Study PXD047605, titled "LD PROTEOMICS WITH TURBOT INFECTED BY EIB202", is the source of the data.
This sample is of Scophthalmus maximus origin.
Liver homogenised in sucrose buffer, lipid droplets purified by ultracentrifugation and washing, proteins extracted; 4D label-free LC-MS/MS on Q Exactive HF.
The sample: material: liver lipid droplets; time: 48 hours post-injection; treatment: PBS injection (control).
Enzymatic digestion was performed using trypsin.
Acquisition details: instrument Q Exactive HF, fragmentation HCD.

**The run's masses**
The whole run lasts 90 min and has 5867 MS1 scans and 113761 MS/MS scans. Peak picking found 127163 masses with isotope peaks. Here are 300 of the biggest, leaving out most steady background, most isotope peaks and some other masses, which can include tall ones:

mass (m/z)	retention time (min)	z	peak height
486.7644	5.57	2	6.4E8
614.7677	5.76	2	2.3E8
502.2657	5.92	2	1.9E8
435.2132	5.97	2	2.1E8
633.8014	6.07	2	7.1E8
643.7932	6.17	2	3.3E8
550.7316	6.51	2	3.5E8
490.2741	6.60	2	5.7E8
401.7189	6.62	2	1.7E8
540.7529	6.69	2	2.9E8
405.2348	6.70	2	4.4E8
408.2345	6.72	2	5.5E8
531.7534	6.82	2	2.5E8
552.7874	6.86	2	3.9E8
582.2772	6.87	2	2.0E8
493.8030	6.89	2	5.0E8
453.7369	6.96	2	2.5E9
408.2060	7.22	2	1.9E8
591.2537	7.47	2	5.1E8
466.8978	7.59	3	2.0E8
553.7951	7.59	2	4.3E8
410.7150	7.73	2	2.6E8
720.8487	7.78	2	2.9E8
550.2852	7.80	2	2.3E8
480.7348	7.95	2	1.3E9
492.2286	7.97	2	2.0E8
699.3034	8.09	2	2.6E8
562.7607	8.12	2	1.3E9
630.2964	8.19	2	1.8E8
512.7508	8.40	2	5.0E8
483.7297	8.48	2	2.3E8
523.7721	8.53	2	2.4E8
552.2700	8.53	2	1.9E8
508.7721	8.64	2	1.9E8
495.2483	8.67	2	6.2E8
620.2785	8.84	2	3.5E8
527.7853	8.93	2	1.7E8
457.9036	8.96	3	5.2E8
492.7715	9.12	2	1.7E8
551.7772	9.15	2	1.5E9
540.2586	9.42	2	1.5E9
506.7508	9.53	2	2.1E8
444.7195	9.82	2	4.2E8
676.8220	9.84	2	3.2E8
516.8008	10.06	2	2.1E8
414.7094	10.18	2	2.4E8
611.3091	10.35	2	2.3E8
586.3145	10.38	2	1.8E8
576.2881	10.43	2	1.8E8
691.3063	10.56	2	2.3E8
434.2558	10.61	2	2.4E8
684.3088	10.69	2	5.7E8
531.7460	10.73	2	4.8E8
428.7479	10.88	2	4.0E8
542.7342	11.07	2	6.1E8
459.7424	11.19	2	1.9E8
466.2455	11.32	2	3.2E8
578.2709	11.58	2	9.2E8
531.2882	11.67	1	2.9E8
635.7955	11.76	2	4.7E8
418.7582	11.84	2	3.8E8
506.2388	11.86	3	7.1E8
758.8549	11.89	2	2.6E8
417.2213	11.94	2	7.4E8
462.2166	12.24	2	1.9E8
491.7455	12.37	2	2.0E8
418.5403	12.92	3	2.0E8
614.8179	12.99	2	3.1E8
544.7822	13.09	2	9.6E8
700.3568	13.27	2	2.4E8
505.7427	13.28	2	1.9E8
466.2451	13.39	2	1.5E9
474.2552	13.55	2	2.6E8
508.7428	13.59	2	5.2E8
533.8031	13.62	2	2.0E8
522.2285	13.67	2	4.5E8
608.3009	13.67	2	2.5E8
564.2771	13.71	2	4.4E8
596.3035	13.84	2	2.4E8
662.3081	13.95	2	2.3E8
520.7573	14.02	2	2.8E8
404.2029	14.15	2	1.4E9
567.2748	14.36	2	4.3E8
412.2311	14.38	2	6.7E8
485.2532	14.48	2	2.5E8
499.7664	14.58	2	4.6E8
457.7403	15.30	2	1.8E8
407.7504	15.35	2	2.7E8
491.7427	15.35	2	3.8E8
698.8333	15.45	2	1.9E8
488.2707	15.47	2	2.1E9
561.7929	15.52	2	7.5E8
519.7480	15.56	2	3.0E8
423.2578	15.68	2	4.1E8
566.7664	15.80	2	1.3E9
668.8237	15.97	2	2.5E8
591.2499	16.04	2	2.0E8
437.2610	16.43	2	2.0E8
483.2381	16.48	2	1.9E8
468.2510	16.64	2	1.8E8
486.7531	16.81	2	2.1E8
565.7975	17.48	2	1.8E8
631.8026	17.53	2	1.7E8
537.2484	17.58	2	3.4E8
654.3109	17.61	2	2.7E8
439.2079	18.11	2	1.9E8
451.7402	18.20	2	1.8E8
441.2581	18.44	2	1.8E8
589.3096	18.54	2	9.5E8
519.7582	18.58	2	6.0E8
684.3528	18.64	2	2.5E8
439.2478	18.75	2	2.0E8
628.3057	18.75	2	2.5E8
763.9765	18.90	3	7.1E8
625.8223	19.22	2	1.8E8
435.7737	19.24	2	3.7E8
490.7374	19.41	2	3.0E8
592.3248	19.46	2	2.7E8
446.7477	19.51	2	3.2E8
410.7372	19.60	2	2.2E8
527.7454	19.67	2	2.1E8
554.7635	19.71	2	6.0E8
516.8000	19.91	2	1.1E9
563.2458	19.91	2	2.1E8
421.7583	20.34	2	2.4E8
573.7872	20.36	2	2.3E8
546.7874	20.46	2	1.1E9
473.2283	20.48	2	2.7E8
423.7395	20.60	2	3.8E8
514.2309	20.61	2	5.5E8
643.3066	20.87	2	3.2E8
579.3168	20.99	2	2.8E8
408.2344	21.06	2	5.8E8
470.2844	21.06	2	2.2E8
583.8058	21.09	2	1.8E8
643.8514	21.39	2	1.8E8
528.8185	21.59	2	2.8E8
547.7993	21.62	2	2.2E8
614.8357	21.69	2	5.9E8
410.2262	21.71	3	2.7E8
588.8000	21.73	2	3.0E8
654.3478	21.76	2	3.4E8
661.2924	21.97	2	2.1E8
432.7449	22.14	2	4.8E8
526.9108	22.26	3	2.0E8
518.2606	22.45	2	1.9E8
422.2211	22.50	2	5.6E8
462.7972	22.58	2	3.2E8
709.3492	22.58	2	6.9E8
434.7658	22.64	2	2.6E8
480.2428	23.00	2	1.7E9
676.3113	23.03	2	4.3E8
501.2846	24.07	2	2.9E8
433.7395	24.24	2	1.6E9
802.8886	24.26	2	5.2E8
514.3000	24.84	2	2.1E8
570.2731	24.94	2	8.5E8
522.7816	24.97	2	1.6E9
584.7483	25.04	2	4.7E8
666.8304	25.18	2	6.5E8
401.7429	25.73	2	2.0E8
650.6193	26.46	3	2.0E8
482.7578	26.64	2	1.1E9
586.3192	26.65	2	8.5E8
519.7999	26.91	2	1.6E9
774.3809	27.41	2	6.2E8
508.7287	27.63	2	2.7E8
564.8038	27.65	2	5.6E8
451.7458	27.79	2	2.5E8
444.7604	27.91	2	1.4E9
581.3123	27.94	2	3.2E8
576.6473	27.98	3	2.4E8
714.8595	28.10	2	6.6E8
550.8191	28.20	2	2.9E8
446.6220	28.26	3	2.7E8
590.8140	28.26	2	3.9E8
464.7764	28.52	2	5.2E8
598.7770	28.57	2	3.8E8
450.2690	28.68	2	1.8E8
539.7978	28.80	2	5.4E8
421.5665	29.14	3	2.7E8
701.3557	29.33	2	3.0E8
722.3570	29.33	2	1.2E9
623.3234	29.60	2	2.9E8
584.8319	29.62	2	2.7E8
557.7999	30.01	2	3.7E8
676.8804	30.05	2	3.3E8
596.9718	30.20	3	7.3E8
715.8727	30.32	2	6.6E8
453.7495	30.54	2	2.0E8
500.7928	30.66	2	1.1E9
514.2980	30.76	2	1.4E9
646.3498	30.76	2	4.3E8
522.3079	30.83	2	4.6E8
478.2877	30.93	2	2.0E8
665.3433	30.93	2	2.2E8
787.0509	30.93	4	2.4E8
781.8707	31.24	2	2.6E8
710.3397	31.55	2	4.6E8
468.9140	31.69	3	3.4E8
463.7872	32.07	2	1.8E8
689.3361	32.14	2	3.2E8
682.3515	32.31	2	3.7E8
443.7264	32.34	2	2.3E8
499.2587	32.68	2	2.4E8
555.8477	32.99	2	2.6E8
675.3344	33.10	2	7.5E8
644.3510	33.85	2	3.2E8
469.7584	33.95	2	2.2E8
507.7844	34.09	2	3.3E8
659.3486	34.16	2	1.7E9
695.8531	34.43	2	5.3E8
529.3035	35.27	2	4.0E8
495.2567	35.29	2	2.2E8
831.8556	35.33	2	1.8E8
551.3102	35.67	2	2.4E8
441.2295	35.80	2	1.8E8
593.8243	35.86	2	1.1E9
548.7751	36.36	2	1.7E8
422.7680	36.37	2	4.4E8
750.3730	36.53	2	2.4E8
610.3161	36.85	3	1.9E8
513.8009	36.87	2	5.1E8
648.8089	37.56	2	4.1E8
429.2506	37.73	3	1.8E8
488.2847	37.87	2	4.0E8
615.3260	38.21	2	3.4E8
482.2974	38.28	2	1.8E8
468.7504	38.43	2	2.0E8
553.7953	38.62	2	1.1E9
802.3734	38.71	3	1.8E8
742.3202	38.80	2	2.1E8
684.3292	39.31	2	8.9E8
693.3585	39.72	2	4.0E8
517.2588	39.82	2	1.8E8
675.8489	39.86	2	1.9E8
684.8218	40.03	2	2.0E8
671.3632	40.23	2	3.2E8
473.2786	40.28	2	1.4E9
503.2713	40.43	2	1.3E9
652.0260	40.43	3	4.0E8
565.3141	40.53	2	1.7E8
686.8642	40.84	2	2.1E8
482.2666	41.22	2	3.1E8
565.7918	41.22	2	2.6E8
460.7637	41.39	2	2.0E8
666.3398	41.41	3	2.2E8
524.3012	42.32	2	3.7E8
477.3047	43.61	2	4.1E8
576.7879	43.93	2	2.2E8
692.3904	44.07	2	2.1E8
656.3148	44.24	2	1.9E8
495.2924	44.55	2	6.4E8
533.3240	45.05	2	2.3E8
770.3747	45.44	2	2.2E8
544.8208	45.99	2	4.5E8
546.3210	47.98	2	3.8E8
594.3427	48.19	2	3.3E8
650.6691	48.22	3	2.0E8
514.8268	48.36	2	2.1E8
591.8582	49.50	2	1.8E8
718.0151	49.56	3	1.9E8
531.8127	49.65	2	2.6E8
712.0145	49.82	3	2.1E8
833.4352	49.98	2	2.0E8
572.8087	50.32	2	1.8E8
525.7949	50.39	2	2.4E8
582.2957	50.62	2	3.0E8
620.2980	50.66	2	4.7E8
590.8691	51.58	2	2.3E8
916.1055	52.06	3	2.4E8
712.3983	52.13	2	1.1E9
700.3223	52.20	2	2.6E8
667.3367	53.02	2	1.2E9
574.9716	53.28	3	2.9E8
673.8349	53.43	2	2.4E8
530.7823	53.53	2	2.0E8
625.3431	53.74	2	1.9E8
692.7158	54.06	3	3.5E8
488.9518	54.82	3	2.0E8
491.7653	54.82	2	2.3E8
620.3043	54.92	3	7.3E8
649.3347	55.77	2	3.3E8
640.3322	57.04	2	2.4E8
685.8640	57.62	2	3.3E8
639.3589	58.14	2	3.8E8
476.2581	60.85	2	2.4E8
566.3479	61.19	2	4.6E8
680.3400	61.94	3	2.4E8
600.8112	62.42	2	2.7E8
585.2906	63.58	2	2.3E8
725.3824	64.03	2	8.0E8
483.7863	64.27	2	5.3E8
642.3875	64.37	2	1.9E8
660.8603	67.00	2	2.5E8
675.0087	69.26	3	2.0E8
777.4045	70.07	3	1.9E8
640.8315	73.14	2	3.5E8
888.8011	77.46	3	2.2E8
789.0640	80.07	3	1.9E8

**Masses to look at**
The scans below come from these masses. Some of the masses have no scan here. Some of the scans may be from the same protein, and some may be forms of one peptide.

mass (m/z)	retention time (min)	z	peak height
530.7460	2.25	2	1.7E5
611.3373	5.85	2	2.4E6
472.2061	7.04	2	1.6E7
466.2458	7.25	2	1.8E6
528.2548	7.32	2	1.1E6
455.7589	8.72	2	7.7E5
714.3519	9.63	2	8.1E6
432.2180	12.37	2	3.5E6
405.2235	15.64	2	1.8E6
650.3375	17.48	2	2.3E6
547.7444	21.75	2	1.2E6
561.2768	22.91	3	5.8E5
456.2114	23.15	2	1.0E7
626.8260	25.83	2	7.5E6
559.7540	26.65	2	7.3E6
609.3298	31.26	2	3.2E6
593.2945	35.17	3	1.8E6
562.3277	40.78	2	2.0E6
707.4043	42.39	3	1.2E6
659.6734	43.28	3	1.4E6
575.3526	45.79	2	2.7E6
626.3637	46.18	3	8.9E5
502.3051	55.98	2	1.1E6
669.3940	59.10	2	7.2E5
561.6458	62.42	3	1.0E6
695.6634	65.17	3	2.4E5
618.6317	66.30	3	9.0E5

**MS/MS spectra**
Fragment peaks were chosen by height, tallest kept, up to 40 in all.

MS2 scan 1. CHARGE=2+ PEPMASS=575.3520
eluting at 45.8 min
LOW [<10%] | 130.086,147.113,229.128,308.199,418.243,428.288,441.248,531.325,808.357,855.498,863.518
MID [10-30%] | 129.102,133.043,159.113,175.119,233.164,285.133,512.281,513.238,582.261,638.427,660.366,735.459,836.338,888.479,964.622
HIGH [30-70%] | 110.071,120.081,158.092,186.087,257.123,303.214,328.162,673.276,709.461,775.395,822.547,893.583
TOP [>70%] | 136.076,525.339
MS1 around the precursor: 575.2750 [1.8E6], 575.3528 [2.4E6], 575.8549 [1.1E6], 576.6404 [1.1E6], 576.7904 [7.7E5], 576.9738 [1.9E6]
Assignments: 129.102 is y1-18; 130.086 is y1-17; 147.113 is y1; 158.092 is a2; 186.087 is b2; 229.128 is a3; 257.123 is b3; 308.199 is int(LPP); 328.162 is b4; 428.288 is y4; 441.248 is b5; 512.281 is b6; 525.339 is y5; 638.427 is y6; 709.461 is y7; 822.547 is y8; 893.583 is y9; 964.622 is y10
Sequences that fit:
1) NAAAIALPPIAK - 99%
Likely also present: HFIDC(cam)YLDELDKR, charge 3, m/z 575.27; its peaks: 175.119 is y1; 285.133 is b2; 303.214 is y2; 418.243 is y3; 531.325 is y4; 660.366 is y5; 673.276 is b5; 775.395 is y6; 836.338 is b6; 888.479 is y7

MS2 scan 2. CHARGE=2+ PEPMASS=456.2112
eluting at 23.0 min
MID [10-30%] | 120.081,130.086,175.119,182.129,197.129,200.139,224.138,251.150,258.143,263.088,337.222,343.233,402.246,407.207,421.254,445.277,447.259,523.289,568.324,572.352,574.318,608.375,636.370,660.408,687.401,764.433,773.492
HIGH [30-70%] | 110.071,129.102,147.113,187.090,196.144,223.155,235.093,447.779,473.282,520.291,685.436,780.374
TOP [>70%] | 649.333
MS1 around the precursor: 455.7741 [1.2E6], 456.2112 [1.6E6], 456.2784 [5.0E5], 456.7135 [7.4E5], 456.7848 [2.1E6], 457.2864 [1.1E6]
Assignments: 175.119 is y1; 235.093 is a2; 263.088 is b2; 407.207 is y3; 520.291 is y4; 649.333 is y5; 780.374 is y6
Sequences that fit:
1) MMEIMTR - 99%
Likely also present: HIAVFPVK, charge 2, m/z 455.78; its peaks: 147.113 is y1; 251.150 is b2; 343.233 is y3; 421.254 is b4; 568.324 is b5; 660.408 is y6; 773.492 is y7

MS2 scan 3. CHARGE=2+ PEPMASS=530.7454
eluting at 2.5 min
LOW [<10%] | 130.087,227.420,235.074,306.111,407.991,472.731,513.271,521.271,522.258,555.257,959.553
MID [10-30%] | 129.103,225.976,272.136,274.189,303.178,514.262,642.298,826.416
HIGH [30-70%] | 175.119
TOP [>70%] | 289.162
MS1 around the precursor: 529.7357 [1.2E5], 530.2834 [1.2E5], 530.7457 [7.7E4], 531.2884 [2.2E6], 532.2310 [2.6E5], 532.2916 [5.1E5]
Assignments: 175.119 is y1; 235.074 is b2; 303.178 is y2; 306.111 is b3; 555.257 is y4; 642.298 is y5; 826.416 is y7
Sequences that fit:
1) SM(ox)AISHDQR - 99%

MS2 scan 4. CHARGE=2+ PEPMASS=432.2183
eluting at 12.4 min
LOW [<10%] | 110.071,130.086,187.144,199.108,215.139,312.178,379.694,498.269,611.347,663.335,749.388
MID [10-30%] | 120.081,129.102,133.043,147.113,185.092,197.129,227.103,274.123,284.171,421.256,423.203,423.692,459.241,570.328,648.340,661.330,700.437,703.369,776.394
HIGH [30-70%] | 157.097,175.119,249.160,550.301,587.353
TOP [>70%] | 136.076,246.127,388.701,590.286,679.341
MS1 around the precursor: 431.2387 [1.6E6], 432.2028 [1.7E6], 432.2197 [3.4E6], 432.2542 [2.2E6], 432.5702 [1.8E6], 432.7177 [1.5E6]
Assignments: 120.081 is immonium F; 157.097 is a2; 175.119 is y1; 185.092 is b2; 379.694 is y6-18^2+; 388.701 is y6^2+; 421.256 is y3; 550.301 is y4; 661.330 is y5-18; 679.341 is y5; 776.394 is y6
Sequences that fit:
1) SPEEFVR - 99%

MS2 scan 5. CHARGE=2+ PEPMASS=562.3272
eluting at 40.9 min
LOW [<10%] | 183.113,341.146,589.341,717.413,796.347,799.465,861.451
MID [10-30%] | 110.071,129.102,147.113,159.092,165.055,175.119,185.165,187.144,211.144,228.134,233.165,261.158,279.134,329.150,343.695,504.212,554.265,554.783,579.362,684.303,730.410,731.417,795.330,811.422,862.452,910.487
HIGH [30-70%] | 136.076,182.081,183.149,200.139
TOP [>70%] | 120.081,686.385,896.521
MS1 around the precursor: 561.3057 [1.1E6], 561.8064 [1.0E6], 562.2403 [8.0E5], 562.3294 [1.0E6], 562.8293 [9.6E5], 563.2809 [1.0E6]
Assignments: 175.119 is y1; 200.139 is a2; 228.134 is b2; 343.695 is y6^2+; 589.341 is y5; 686.385 is y6; 799.465 is y7; 896.521 is y8
Sequences that fit:
1) NLPLPETAIR - 99%

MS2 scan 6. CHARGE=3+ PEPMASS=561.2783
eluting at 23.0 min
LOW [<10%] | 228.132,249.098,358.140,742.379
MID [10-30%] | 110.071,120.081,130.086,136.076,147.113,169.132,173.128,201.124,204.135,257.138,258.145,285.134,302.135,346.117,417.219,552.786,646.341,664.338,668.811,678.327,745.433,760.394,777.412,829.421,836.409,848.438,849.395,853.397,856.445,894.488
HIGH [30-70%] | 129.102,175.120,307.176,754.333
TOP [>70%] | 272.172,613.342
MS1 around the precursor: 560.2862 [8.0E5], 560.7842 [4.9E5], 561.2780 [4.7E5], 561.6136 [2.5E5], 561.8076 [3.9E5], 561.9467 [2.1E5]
Assignments: 120.081 is immonium F; 136.076 is immonium Y; 175.120 is y1; 302.135 is int(DVS); 307.176 is y5^2+; 417.219 is y3; 613.342 is y5; 668.811 is y11-17^2+; 742.379 is y6; 754.333 is b6; 829.421 is y7; 853.397 is b7
Sequences that fit:
1) KAEYFDVSEPVQNR - 90%

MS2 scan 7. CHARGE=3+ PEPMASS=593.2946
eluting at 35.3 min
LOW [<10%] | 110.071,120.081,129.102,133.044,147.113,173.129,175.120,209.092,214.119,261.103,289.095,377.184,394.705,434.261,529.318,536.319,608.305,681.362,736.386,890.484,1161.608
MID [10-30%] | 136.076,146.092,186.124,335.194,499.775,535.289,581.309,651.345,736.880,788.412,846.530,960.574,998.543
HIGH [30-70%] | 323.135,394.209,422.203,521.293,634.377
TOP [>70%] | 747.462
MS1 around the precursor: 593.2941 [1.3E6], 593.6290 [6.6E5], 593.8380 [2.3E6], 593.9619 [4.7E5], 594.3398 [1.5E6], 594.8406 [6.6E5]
Assignments: 110.071 is immonium H; 133.044 is immonium C(cam); 136.076 is immonium Y; 175.120 is y1; 261.103 is a2; 289.095 is b2; 394.705 is y6^2+; 499.775 is y8^2+; 536.319 is y4; 581.309 is y9^2+; 651.345 is y5; 681.362 is y11^2+; 736.386 is y12-18^2+; 736.880 is y12-17^2+; 788.412 is y6; 998.543 is y8; 1161.608 is y9
Sequences that fit:
1) (cam)-AC(cam)QSIYPLHDVYVR - 85%

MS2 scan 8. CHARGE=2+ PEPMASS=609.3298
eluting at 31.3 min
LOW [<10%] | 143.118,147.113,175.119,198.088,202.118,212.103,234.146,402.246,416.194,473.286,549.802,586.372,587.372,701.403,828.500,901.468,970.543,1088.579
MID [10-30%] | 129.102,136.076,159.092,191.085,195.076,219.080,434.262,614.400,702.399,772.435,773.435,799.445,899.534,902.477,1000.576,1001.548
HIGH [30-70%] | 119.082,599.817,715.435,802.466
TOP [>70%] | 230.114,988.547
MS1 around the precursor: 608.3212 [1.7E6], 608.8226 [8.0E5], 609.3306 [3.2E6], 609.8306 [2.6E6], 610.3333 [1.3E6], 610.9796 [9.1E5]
Assignments: 129.102 is y1-18; 147.113 is y1; 159.092 is immonium W; 202.118 is a2; 212.103 is b2-18; 230.114 is b2; 234.146 is y2; 416.194 is b3; 434.262 is y4; 549.802 is y10-18^2+; 715.435 is y7; 802.466 is y8; 970.543 is y9-18; 988.547 is y9
Sequences that fit:
1) TQWSPALTVSK - 99%
Likely also present: QSVEADIANLR, charge 2, m/z 608.32; its peaks: 175.119 is y1; 402.246 is y3; 473.286 is y4; 586.372 is y5; 772.435 is y7

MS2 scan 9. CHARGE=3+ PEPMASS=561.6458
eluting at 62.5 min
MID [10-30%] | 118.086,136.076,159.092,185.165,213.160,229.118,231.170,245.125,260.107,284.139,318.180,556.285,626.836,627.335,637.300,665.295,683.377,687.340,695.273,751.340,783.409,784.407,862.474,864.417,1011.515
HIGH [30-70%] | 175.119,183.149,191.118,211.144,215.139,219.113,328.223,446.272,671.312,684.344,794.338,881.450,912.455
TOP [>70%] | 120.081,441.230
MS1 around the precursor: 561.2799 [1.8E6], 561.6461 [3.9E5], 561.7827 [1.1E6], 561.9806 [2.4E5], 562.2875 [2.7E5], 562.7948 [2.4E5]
Assignments: 120.081 is immonium F; 175.119 is y1; 191.118 is a2; 219.113 is b2; 318.180 is b3; 626.836 is y12^2+; 683.377 is y13^2+; 684.344 is y6; 783.409 is y7; 912.455 is y8; 1011.515 is y9
Sequences that fit:
1) FAVLAGLVEVGEVSHR - 99%

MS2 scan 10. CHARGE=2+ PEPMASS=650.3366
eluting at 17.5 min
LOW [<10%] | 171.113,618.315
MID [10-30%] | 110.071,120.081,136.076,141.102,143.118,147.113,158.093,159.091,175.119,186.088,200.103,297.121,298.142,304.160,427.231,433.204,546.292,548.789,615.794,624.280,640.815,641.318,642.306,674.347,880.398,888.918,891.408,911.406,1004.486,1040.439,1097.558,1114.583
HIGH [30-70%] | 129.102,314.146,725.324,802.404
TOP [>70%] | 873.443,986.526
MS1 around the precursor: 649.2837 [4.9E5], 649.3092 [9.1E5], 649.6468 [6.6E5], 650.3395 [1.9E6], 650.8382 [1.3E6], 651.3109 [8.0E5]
Assignments: 158.093 is a2; 175.119 is y1; 186.088 is b2; 200.103 is int(AQ); 297.121 is b3-17; 304.160 is y2; 314.146 is b3; 427.231 is b4; 433.204 is y3; 546.292 is y4; 548.789 is y9-18^2+; 674.347 is y5; 802.404 is y6; 873.443 is y7; 986.526 is y8; 1097.558 is y9-17; 1114.583 is y9
Sequences that fit:
1) NAQLAQQLEER - 99%

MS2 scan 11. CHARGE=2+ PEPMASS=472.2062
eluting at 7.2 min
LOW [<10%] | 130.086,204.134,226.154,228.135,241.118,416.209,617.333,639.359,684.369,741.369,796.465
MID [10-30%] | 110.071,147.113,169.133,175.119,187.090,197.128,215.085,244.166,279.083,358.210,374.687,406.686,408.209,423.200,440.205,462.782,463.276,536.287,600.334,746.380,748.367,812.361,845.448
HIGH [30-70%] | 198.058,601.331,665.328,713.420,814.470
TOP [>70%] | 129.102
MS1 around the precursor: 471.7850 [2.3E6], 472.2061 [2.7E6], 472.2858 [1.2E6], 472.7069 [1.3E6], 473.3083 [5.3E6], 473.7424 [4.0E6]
Assignments: 175.119 is y1; 215.085 is b2-64; 279.083 is b2; 374.687 is y6-64^2+; 406.686 is y6^2+; 423.200 is y3; 440.205 is precursor-64^2+; 536.287 is y4; 601.331 is y5-64; 665.328 is y5; 748.367 is y6-64; 812.361 is y6
Sequences that fit:
1) MM(ox)EIM(ox)TR - 98%
Likely also present: KTLEINPK, charge 2, m/z 471.78; its peaks: 147.113 is y1; 244.166 is y2; 358.210 is y3; 600.334 is y5; 713.420 is y6; 814.470 is y7

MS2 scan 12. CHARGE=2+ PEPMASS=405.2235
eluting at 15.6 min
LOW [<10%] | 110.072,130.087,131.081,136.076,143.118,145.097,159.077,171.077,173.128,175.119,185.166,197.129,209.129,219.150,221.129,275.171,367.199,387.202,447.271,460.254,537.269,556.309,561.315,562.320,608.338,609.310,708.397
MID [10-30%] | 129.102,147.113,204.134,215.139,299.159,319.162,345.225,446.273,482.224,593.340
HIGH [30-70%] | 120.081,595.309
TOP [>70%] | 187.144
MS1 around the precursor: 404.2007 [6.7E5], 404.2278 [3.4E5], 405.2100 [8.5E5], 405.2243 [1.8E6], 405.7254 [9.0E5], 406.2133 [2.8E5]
Assignments: 129.102 is y1-18; 130.087 is y1-17; 136.076 is immonium Y; 147.113 is y1; 187.144 is a2; 197.129 is b2-18; 204.134 is y2; 215.139 is b2; 319.162 is y3; 482.224 is y4; 595.309 is y5; 708.397 is y6
Sequences that fit:
1) TLLYDGK - 95%

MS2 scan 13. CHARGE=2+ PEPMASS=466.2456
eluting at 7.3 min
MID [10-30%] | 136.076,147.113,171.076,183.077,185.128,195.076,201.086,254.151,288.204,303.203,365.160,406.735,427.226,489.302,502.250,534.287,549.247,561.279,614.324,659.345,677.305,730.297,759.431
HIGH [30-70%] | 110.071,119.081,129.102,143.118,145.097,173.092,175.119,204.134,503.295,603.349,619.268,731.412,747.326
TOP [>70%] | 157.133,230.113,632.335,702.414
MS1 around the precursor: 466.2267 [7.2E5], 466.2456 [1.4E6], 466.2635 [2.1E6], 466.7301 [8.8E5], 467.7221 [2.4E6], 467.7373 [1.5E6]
Assignments: 173.092 is a2; 175.119 is y1; 183.077 is b2-18; 201.086 is b2; 288.204 is y2; 503.295 is y4; 614.324 is y5-18; 632.335 is y5; 731.412 is y6
Sequences that fit:
1) EAVESQIR - 99%
Likely also present: TQVNSVVGK, charge 2, m/z 466.26; its peaks: 147.113 is y1; 204.134 is y2; 230.113 is b2; 303.203 is y3; 489.302 is y5; 603.349 is y6; 702.414 is y7

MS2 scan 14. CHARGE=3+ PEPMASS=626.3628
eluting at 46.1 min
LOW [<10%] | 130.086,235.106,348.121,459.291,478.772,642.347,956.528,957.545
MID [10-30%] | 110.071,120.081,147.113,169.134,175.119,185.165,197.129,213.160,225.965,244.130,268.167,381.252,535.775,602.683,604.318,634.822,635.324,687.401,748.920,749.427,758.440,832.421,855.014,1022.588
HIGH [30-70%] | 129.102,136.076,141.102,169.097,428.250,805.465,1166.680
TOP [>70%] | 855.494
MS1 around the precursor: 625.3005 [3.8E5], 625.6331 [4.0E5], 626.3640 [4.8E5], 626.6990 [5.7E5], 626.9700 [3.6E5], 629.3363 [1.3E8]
Assignments: 129.102 is y1-18; 130.086 is y1-17; 141.102 is a2; 147.113 is y1; 169.097 is b2; 169.134 is int(PV-28); 185.165 is int(VL-28); 197.129 is int(PV); 213.160 is int(VL); 244.130 is int(DK); 268.167 is b3; 381.252 is b4; 428.250 is y8^2+; 459.291 is y4; 478.772 is y9^2+; 602.683 is y17^3+; 687.401 is y6; 748.920 is y14^2+; 749.427 is y14^2+ isotope; 758.440 is y7; 805.465 is y15^2+; 855.494 is y8; 956.528 is y9; 1022.588 is b10; 1166.680 is y11
Sequences that fit:
1) APVLSDKPLTPAEVLQAK - 99%

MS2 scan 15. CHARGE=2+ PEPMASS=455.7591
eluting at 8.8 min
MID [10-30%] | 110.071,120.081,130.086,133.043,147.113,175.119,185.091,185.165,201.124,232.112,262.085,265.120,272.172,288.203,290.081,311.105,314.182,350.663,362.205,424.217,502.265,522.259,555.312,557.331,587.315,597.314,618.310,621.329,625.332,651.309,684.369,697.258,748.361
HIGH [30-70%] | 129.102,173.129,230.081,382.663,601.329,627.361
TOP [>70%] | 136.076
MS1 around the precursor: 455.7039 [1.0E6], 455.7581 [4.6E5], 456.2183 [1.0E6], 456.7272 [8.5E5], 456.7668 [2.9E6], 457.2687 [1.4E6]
Assignments: 175.119 is y1; 185.091 is b2; 314.182 is y6^2+; 627.361 is y6
Sequences that fit:
1) SPVPVAGQR - 90%

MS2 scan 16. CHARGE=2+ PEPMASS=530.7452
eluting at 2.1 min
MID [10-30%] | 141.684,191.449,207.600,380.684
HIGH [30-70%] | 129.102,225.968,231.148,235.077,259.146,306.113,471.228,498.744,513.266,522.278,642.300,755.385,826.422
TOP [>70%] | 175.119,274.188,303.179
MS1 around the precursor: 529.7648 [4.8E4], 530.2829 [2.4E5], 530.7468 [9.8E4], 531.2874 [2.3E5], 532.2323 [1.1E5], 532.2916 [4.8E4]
Same precursor as scan 3 and at about the same time. Shared peaks include scan 3's b2, b3, y1, y2, y5 and y7.
Assignments: 175.119 is y1; 235.077 is b2; 303.179 is y2; 306.113 is b3; 642.300 is y5; 755.385 is y6; 826.422 is y7
Sequences that fit:
1) SM(ox)AISHDQR - 99%

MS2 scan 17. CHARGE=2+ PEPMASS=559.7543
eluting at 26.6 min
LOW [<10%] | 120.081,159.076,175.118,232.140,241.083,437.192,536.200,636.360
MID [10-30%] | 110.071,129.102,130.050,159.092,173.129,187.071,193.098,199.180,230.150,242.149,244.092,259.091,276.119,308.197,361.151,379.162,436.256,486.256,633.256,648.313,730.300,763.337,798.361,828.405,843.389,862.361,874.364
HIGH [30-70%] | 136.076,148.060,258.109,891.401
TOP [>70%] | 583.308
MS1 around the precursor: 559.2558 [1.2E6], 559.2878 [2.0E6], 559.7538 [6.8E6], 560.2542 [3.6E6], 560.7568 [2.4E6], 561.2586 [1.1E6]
Assignments: 130.050 is y1-18; 136.076 is immonium Y; 148.060 is y1; 159.076 is a2; 187.071 is b2; 242.149 is int(IQ); 244.092 is b3; 258.109 is y2-18; 259.091 is y2-17; 276.119 is y2; 308.197 is int(PPI); 436.256 is int(PPIQ); 486.256 is y4; 536.200 is b5; 583.308 is y5; 633.256 is b6; 730.300 is b7; 843.389 is b8
Sequences that fit:
1) ADGYEPPIQE - 99%

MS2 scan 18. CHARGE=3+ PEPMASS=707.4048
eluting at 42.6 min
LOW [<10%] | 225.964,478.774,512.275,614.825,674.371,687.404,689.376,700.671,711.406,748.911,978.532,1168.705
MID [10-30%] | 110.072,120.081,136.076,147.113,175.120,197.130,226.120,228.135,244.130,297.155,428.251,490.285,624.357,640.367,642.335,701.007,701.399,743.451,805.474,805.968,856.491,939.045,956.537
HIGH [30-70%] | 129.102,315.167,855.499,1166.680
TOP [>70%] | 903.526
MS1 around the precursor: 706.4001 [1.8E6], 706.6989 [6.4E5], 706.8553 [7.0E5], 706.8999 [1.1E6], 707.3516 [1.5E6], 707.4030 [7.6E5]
Compared with scan 14, the neutral mass is about 243.13 Da heavier. Shared peaks include that scan's y1, y6, y8, y8^2+, y9, y9^2+ and y11.
Assignments: 129.102 is y1-18; 147.113 is y1; 197.130 is int(PV); 226.120 is b2-18; 244.130 is b2; 297.155 is b3-18; 315.167 is b3; 428.251 is y8^2+; 478.774 is y9^2+; 512.275 is int(PVLSD); 624.357 is b12-18^2+; 640.367 is int(PVLSDK); 687.404 is y6; 701.399 is precursor-18^3+; 711.406 is b7; 855.499 is y8; 903.526 is y17^2+; 939.045 is y18^2+; 956.537 is y9; 1166.680 is y11
Sequences that fit:
1) DKAPVLSDKPLTPAEVLQAK - 99%

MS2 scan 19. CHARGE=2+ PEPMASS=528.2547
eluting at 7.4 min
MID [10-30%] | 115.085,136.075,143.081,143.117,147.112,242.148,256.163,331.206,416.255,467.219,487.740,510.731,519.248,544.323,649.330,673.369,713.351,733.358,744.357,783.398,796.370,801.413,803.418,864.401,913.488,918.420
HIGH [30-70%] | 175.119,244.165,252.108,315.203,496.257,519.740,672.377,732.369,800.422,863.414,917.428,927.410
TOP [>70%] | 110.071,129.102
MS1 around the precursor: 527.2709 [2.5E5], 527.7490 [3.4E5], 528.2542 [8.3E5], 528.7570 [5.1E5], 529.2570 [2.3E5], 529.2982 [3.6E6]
Assignments: 175.119 is y1; 496.257 is precursor-64^2+; 519.248 is precursor-18^2+; 519.740 is precursor-17^2+; 649.330 is y5; 732.369 is y6-64; 796.370 is y6; 863.414 is y7-64; 927.410 is y7
Sequences that fit:
1) KMM(ox)EIMTR - 90%
2) KMMEIM(ox)TR - 5%

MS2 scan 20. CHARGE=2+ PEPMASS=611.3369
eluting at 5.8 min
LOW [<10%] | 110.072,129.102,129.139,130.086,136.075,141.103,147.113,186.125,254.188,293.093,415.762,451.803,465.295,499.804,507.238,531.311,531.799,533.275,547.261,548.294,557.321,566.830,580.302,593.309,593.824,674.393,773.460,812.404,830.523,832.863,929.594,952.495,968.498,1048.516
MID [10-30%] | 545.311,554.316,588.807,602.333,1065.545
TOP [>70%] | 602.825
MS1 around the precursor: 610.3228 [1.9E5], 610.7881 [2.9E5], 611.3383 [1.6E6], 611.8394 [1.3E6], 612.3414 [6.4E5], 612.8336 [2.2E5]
Assignments: none
Sequences that fit: none found

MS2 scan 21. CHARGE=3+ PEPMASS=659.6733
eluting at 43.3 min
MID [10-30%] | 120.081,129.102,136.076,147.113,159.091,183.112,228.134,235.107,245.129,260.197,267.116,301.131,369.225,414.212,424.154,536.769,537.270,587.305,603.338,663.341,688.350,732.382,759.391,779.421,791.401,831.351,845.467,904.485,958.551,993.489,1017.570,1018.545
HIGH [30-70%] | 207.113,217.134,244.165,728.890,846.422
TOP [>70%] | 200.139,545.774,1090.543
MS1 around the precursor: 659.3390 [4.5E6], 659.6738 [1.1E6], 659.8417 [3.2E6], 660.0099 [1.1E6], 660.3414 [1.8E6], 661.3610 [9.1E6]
Assignments: 120.081 is immonium F; 207.113 is a2; 235.107 is b2; 369.225 is y3; 603.338 is y5; 728.890 is y12^2+; 732.382 is y6; 779.421 is y13^2+; 845.467 is y7; 958.551 is y8
Sequences that fit:
1) SFGQTPC(cam)QLLIEPHPPR - 99%
Likely also present: NLPFSATPDDLK, charge 2, m/z 659.34; its peaks: 147.113 is y1; 228.134 is b2; 260.197 is y2; 587.305 is y5; 688.350 is y6; 759.391 is y7; 846.422 is y8; 993.489 is y9; 1090.543 is y10

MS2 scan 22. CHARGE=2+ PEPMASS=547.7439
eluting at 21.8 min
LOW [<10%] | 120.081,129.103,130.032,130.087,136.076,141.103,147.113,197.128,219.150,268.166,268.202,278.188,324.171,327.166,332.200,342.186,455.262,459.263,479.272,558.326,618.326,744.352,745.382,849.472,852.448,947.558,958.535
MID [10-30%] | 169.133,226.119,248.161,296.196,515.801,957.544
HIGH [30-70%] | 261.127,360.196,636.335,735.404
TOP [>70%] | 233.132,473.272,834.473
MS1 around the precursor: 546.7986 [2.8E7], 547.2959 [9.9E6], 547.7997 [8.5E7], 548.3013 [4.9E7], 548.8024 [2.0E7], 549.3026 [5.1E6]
Assignments: none
Sequences that fit: none found
Seems to contain ions of: M(ox)LVVYPQTK, charge 2, m/z 547.80; its peaks: 147.113 is y1; 248.161 is y2; 261.127 is b2; 360.196 is b3; 459.263 is b4; 473.272 is y4; 636.335 is y5; 735.404 is y6; 834.473 is y7; 947.558 is y8

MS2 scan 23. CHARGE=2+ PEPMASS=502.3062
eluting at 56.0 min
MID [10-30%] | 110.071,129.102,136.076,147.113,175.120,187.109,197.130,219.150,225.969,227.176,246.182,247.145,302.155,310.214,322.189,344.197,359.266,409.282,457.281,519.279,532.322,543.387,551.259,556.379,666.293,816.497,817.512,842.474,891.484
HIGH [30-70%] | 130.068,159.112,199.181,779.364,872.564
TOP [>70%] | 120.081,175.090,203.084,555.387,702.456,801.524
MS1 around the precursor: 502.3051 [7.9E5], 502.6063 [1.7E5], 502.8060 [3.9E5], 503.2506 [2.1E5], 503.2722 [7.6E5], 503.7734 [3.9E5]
Assignments: 120.081 is immonium F; 129.102 is y1-18; 147.113 is y1; 175.090 is a2; 197.130 is int(PV); 203.084 is b2; 219.150 is int(VF-28); 246.182 is y2; 247.145 is int(VF); 302.155 is b3; 310.214 is int(PVI); 344.197 is int(VFP); 359.266 is y3; 409.282 is int(PVIV); 457.281 is int(FPVI); 555.387 is y5; 702.456 is y6; 801.524 is y7; 872.564 is y8
Sequences that fit:
1) MAVFPVIVK - 99%

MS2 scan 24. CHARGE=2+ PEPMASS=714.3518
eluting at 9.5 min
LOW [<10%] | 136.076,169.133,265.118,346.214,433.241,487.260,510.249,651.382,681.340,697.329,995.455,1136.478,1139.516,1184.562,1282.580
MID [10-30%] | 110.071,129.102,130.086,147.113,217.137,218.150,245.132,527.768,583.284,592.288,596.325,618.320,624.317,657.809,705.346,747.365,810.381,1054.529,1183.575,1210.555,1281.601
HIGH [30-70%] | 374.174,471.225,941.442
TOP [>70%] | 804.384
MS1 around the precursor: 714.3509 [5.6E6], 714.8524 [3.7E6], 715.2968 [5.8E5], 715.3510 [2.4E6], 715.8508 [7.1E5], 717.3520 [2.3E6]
Assignments: 110.071 is immonium H; 129.102 is y1-18; 130.086 is y1-17; 147.113 is y1; 217.137 is a2; 218.150 is y2; 245.132 is b2; 374.174 is b3; 433.241 is y5; 471.225 is y11^2+; 487.260 is b4; 527.768 is y12^2+; 583.284 is y13-18^2+; 592.288 is y13^2+; 596.325 is a5; 618.320 is y8; 624.317 is b5; 657.809 is y14^2+; 681.340 is b6; 705.346 is precursor-18^2+; 747.365 is y9; 804.384 is y10; 810.381 is b7; 941.442 is y11; 995.455 is b10; 1054.529 is y12; 1139.516 is b12; 1183.575 is y13; 1210.555 is b13; 1281.601 is b14
Sequences that fit:
1) LMELHGEGGASGAAK - 99%

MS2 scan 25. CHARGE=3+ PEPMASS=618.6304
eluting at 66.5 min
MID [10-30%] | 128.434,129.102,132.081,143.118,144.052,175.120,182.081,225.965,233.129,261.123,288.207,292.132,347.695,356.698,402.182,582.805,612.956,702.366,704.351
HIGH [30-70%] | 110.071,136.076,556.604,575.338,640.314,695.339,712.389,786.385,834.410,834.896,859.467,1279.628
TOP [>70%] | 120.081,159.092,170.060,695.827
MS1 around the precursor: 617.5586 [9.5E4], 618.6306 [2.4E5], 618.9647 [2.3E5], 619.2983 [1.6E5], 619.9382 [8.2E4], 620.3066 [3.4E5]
Assignments: 110.071 is immonium H; 120.081 is immonium F; 136.076 is immonium Y; 159.092 is immonium W; 175.120 is y1; 233.129 is int(PY-28); 261.123 is int(PY); 288.207 is y2; 292.132 is int(YQ); 347.695 is y5-18^2+; 356.698 is y5^2+; 556.604 is y13^3+; 575.338 is y4; 582.805 is y9^2+; 612.956 is precursor-17^3+; 640.314 is y10^2+; 695.339 is y11-18^2+; 695.827 is y11-17^2+; 704.351 is y11^2+; 712.389 is y5; 834.410 is y13^2+; 859.467 is y6; 1279.628 is y10
Sequences that fit:
1) WPYQN(deam)GFTFHTWLR - 99%

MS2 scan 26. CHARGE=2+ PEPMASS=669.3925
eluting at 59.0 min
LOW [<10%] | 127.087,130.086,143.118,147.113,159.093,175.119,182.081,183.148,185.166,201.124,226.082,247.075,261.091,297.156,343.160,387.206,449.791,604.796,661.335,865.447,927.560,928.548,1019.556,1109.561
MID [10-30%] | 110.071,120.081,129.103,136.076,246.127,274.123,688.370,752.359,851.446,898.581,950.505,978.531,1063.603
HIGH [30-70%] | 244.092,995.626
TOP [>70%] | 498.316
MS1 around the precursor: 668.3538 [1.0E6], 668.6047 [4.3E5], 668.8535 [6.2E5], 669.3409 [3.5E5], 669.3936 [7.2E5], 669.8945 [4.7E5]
Assignments: 175.119 is y1; 201.124 is int(SL); 226.082 is b2-18; 244.092 is b2; 343.160 is b3; 449.791 is y8^2+; 498.316 is y9^2+; 898.581 is y8; 995.626 is y9
Sequences that fit:
1) ENVPPSLLLLSR - 90%

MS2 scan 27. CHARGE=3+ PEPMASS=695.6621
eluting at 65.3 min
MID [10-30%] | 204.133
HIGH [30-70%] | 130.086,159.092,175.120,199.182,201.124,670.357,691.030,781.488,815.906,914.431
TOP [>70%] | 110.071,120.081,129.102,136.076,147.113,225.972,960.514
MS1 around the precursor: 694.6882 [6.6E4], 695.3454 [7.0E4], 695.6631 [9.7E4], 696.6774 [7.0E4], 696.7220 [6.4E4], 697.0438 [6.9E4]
Assignments: none
Sequences that fit: no confident match

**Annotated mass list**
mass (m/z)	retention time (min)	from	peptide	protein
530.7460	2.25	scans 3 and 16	SM(ox)AISHDQR	LRBA
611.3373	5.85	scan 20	not assigned	-
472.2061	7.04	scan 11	MM(ox)EIM(ox)TR	RPS3A
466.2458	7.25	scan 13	EAVESQIR	LRBA
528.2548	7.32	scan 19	KMM(ox)EIMTR (site uncertain)	RPS3A
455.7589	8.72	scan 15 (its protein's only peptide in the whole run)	SPVPVAGQR	madd (rests on one peptide)
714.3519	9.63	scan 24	LMELHGEGGASGAAK	RPS3A
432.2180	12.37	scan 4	SPEEFVR	LRBA
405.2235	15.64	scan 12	TLLYDGK	LRBA
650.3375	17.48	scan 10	NAQLAQQLEER	Membrane insertase YidC/Oxa/ALB C-terminal domain-containing protein (A0A6A4SA92)
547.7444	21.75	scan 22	not assigned	-
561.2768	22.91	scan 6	KAEYFDVSEPVQNR	Pre-mRNA-splicing factor SYF1 (A0A6A4SP47)
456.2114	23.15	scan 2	MMEIMTR	RPS3A
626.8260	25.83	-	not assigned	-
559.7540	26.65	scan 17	ADGYEPPIQE	RPS3A
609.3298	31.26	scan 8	TQWSPALTVSK	a variant or close relative of UBC core domain-containing protein (A0A6A4T2H6)
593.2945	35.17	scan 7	(cam)-AC(cam)QSIYPLHDVYVR	RPS3A
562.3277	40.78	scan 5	NLPLPETAIR	Pre-mRNA-splicing factor SYF1 (A0A6A4SP47)
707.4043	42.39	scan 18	DKAPVLSDKPLTPAEVLQAK	LETM2
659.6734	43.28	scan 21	SFGQTPC(cam)QLLIEPHPPR	LRBA
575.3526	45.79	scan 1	NAAAIALPPIAK	LRBA
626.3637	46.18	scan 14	APVLSDKPLTPAEVLQAK	LETM2
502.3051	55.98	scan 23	MAVFPVIVK	Membrane insertase YidC/Oxa/ALB C-terminal domain-containing protein (A0A6A4SA92)
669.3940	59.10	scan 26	ENVPPSLLLLSR	LETM2
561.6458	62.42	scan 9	FAVLAGLVEVGEVSHR	LRBA
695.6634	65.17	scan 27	not assigned	-
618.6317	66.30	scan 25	WPYQN(deam)GFTFHTWLR	LRBA

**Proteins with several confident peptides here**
- Scans 1, 3, 4, 9, 12, 13, 16, 21 and 25: 8 peptides of Neurobeachin (LRBA, A0A8D2ZRB6). These scans cover residues 37-52, 202-227, 395-401, 2459-2465, 2525-2549 and 2887-2895 of its 2926 residues.
- Scans 2, 7, 11, 17, 19 and 24: 5 peptides of Small ribosomal subunit protein eS1 (RPS3A, A0A2U9BN67). These scans cover residues 167-174, 200-213, 228-242 and 255-264 of its 266 residues.
- Scans 5 and 6: 2 peptides of Pre-mRNA-splicing factor SYF1 (F2P81_015124, A0A6A4SP47). These scans cover residues 153-162 and 463-476 of its 851 residues.
- Scans 10 and 23: 2 peptides of Membrane insertase YidC/Oxa/ALB C-terminal domain-containing protein (F2P81_018283, A0A6A4SA92). These scans cover residues 229-237 and 447-457 of its 526 residues.
- Scans 14, 18 and 26: 3 peptides of Leucine zipper and EF-hand containing transmembrane protein 2 (LETM2, A0A2U9BU07). These scans cover residues 402-413 and 473-492 of its 508 residues.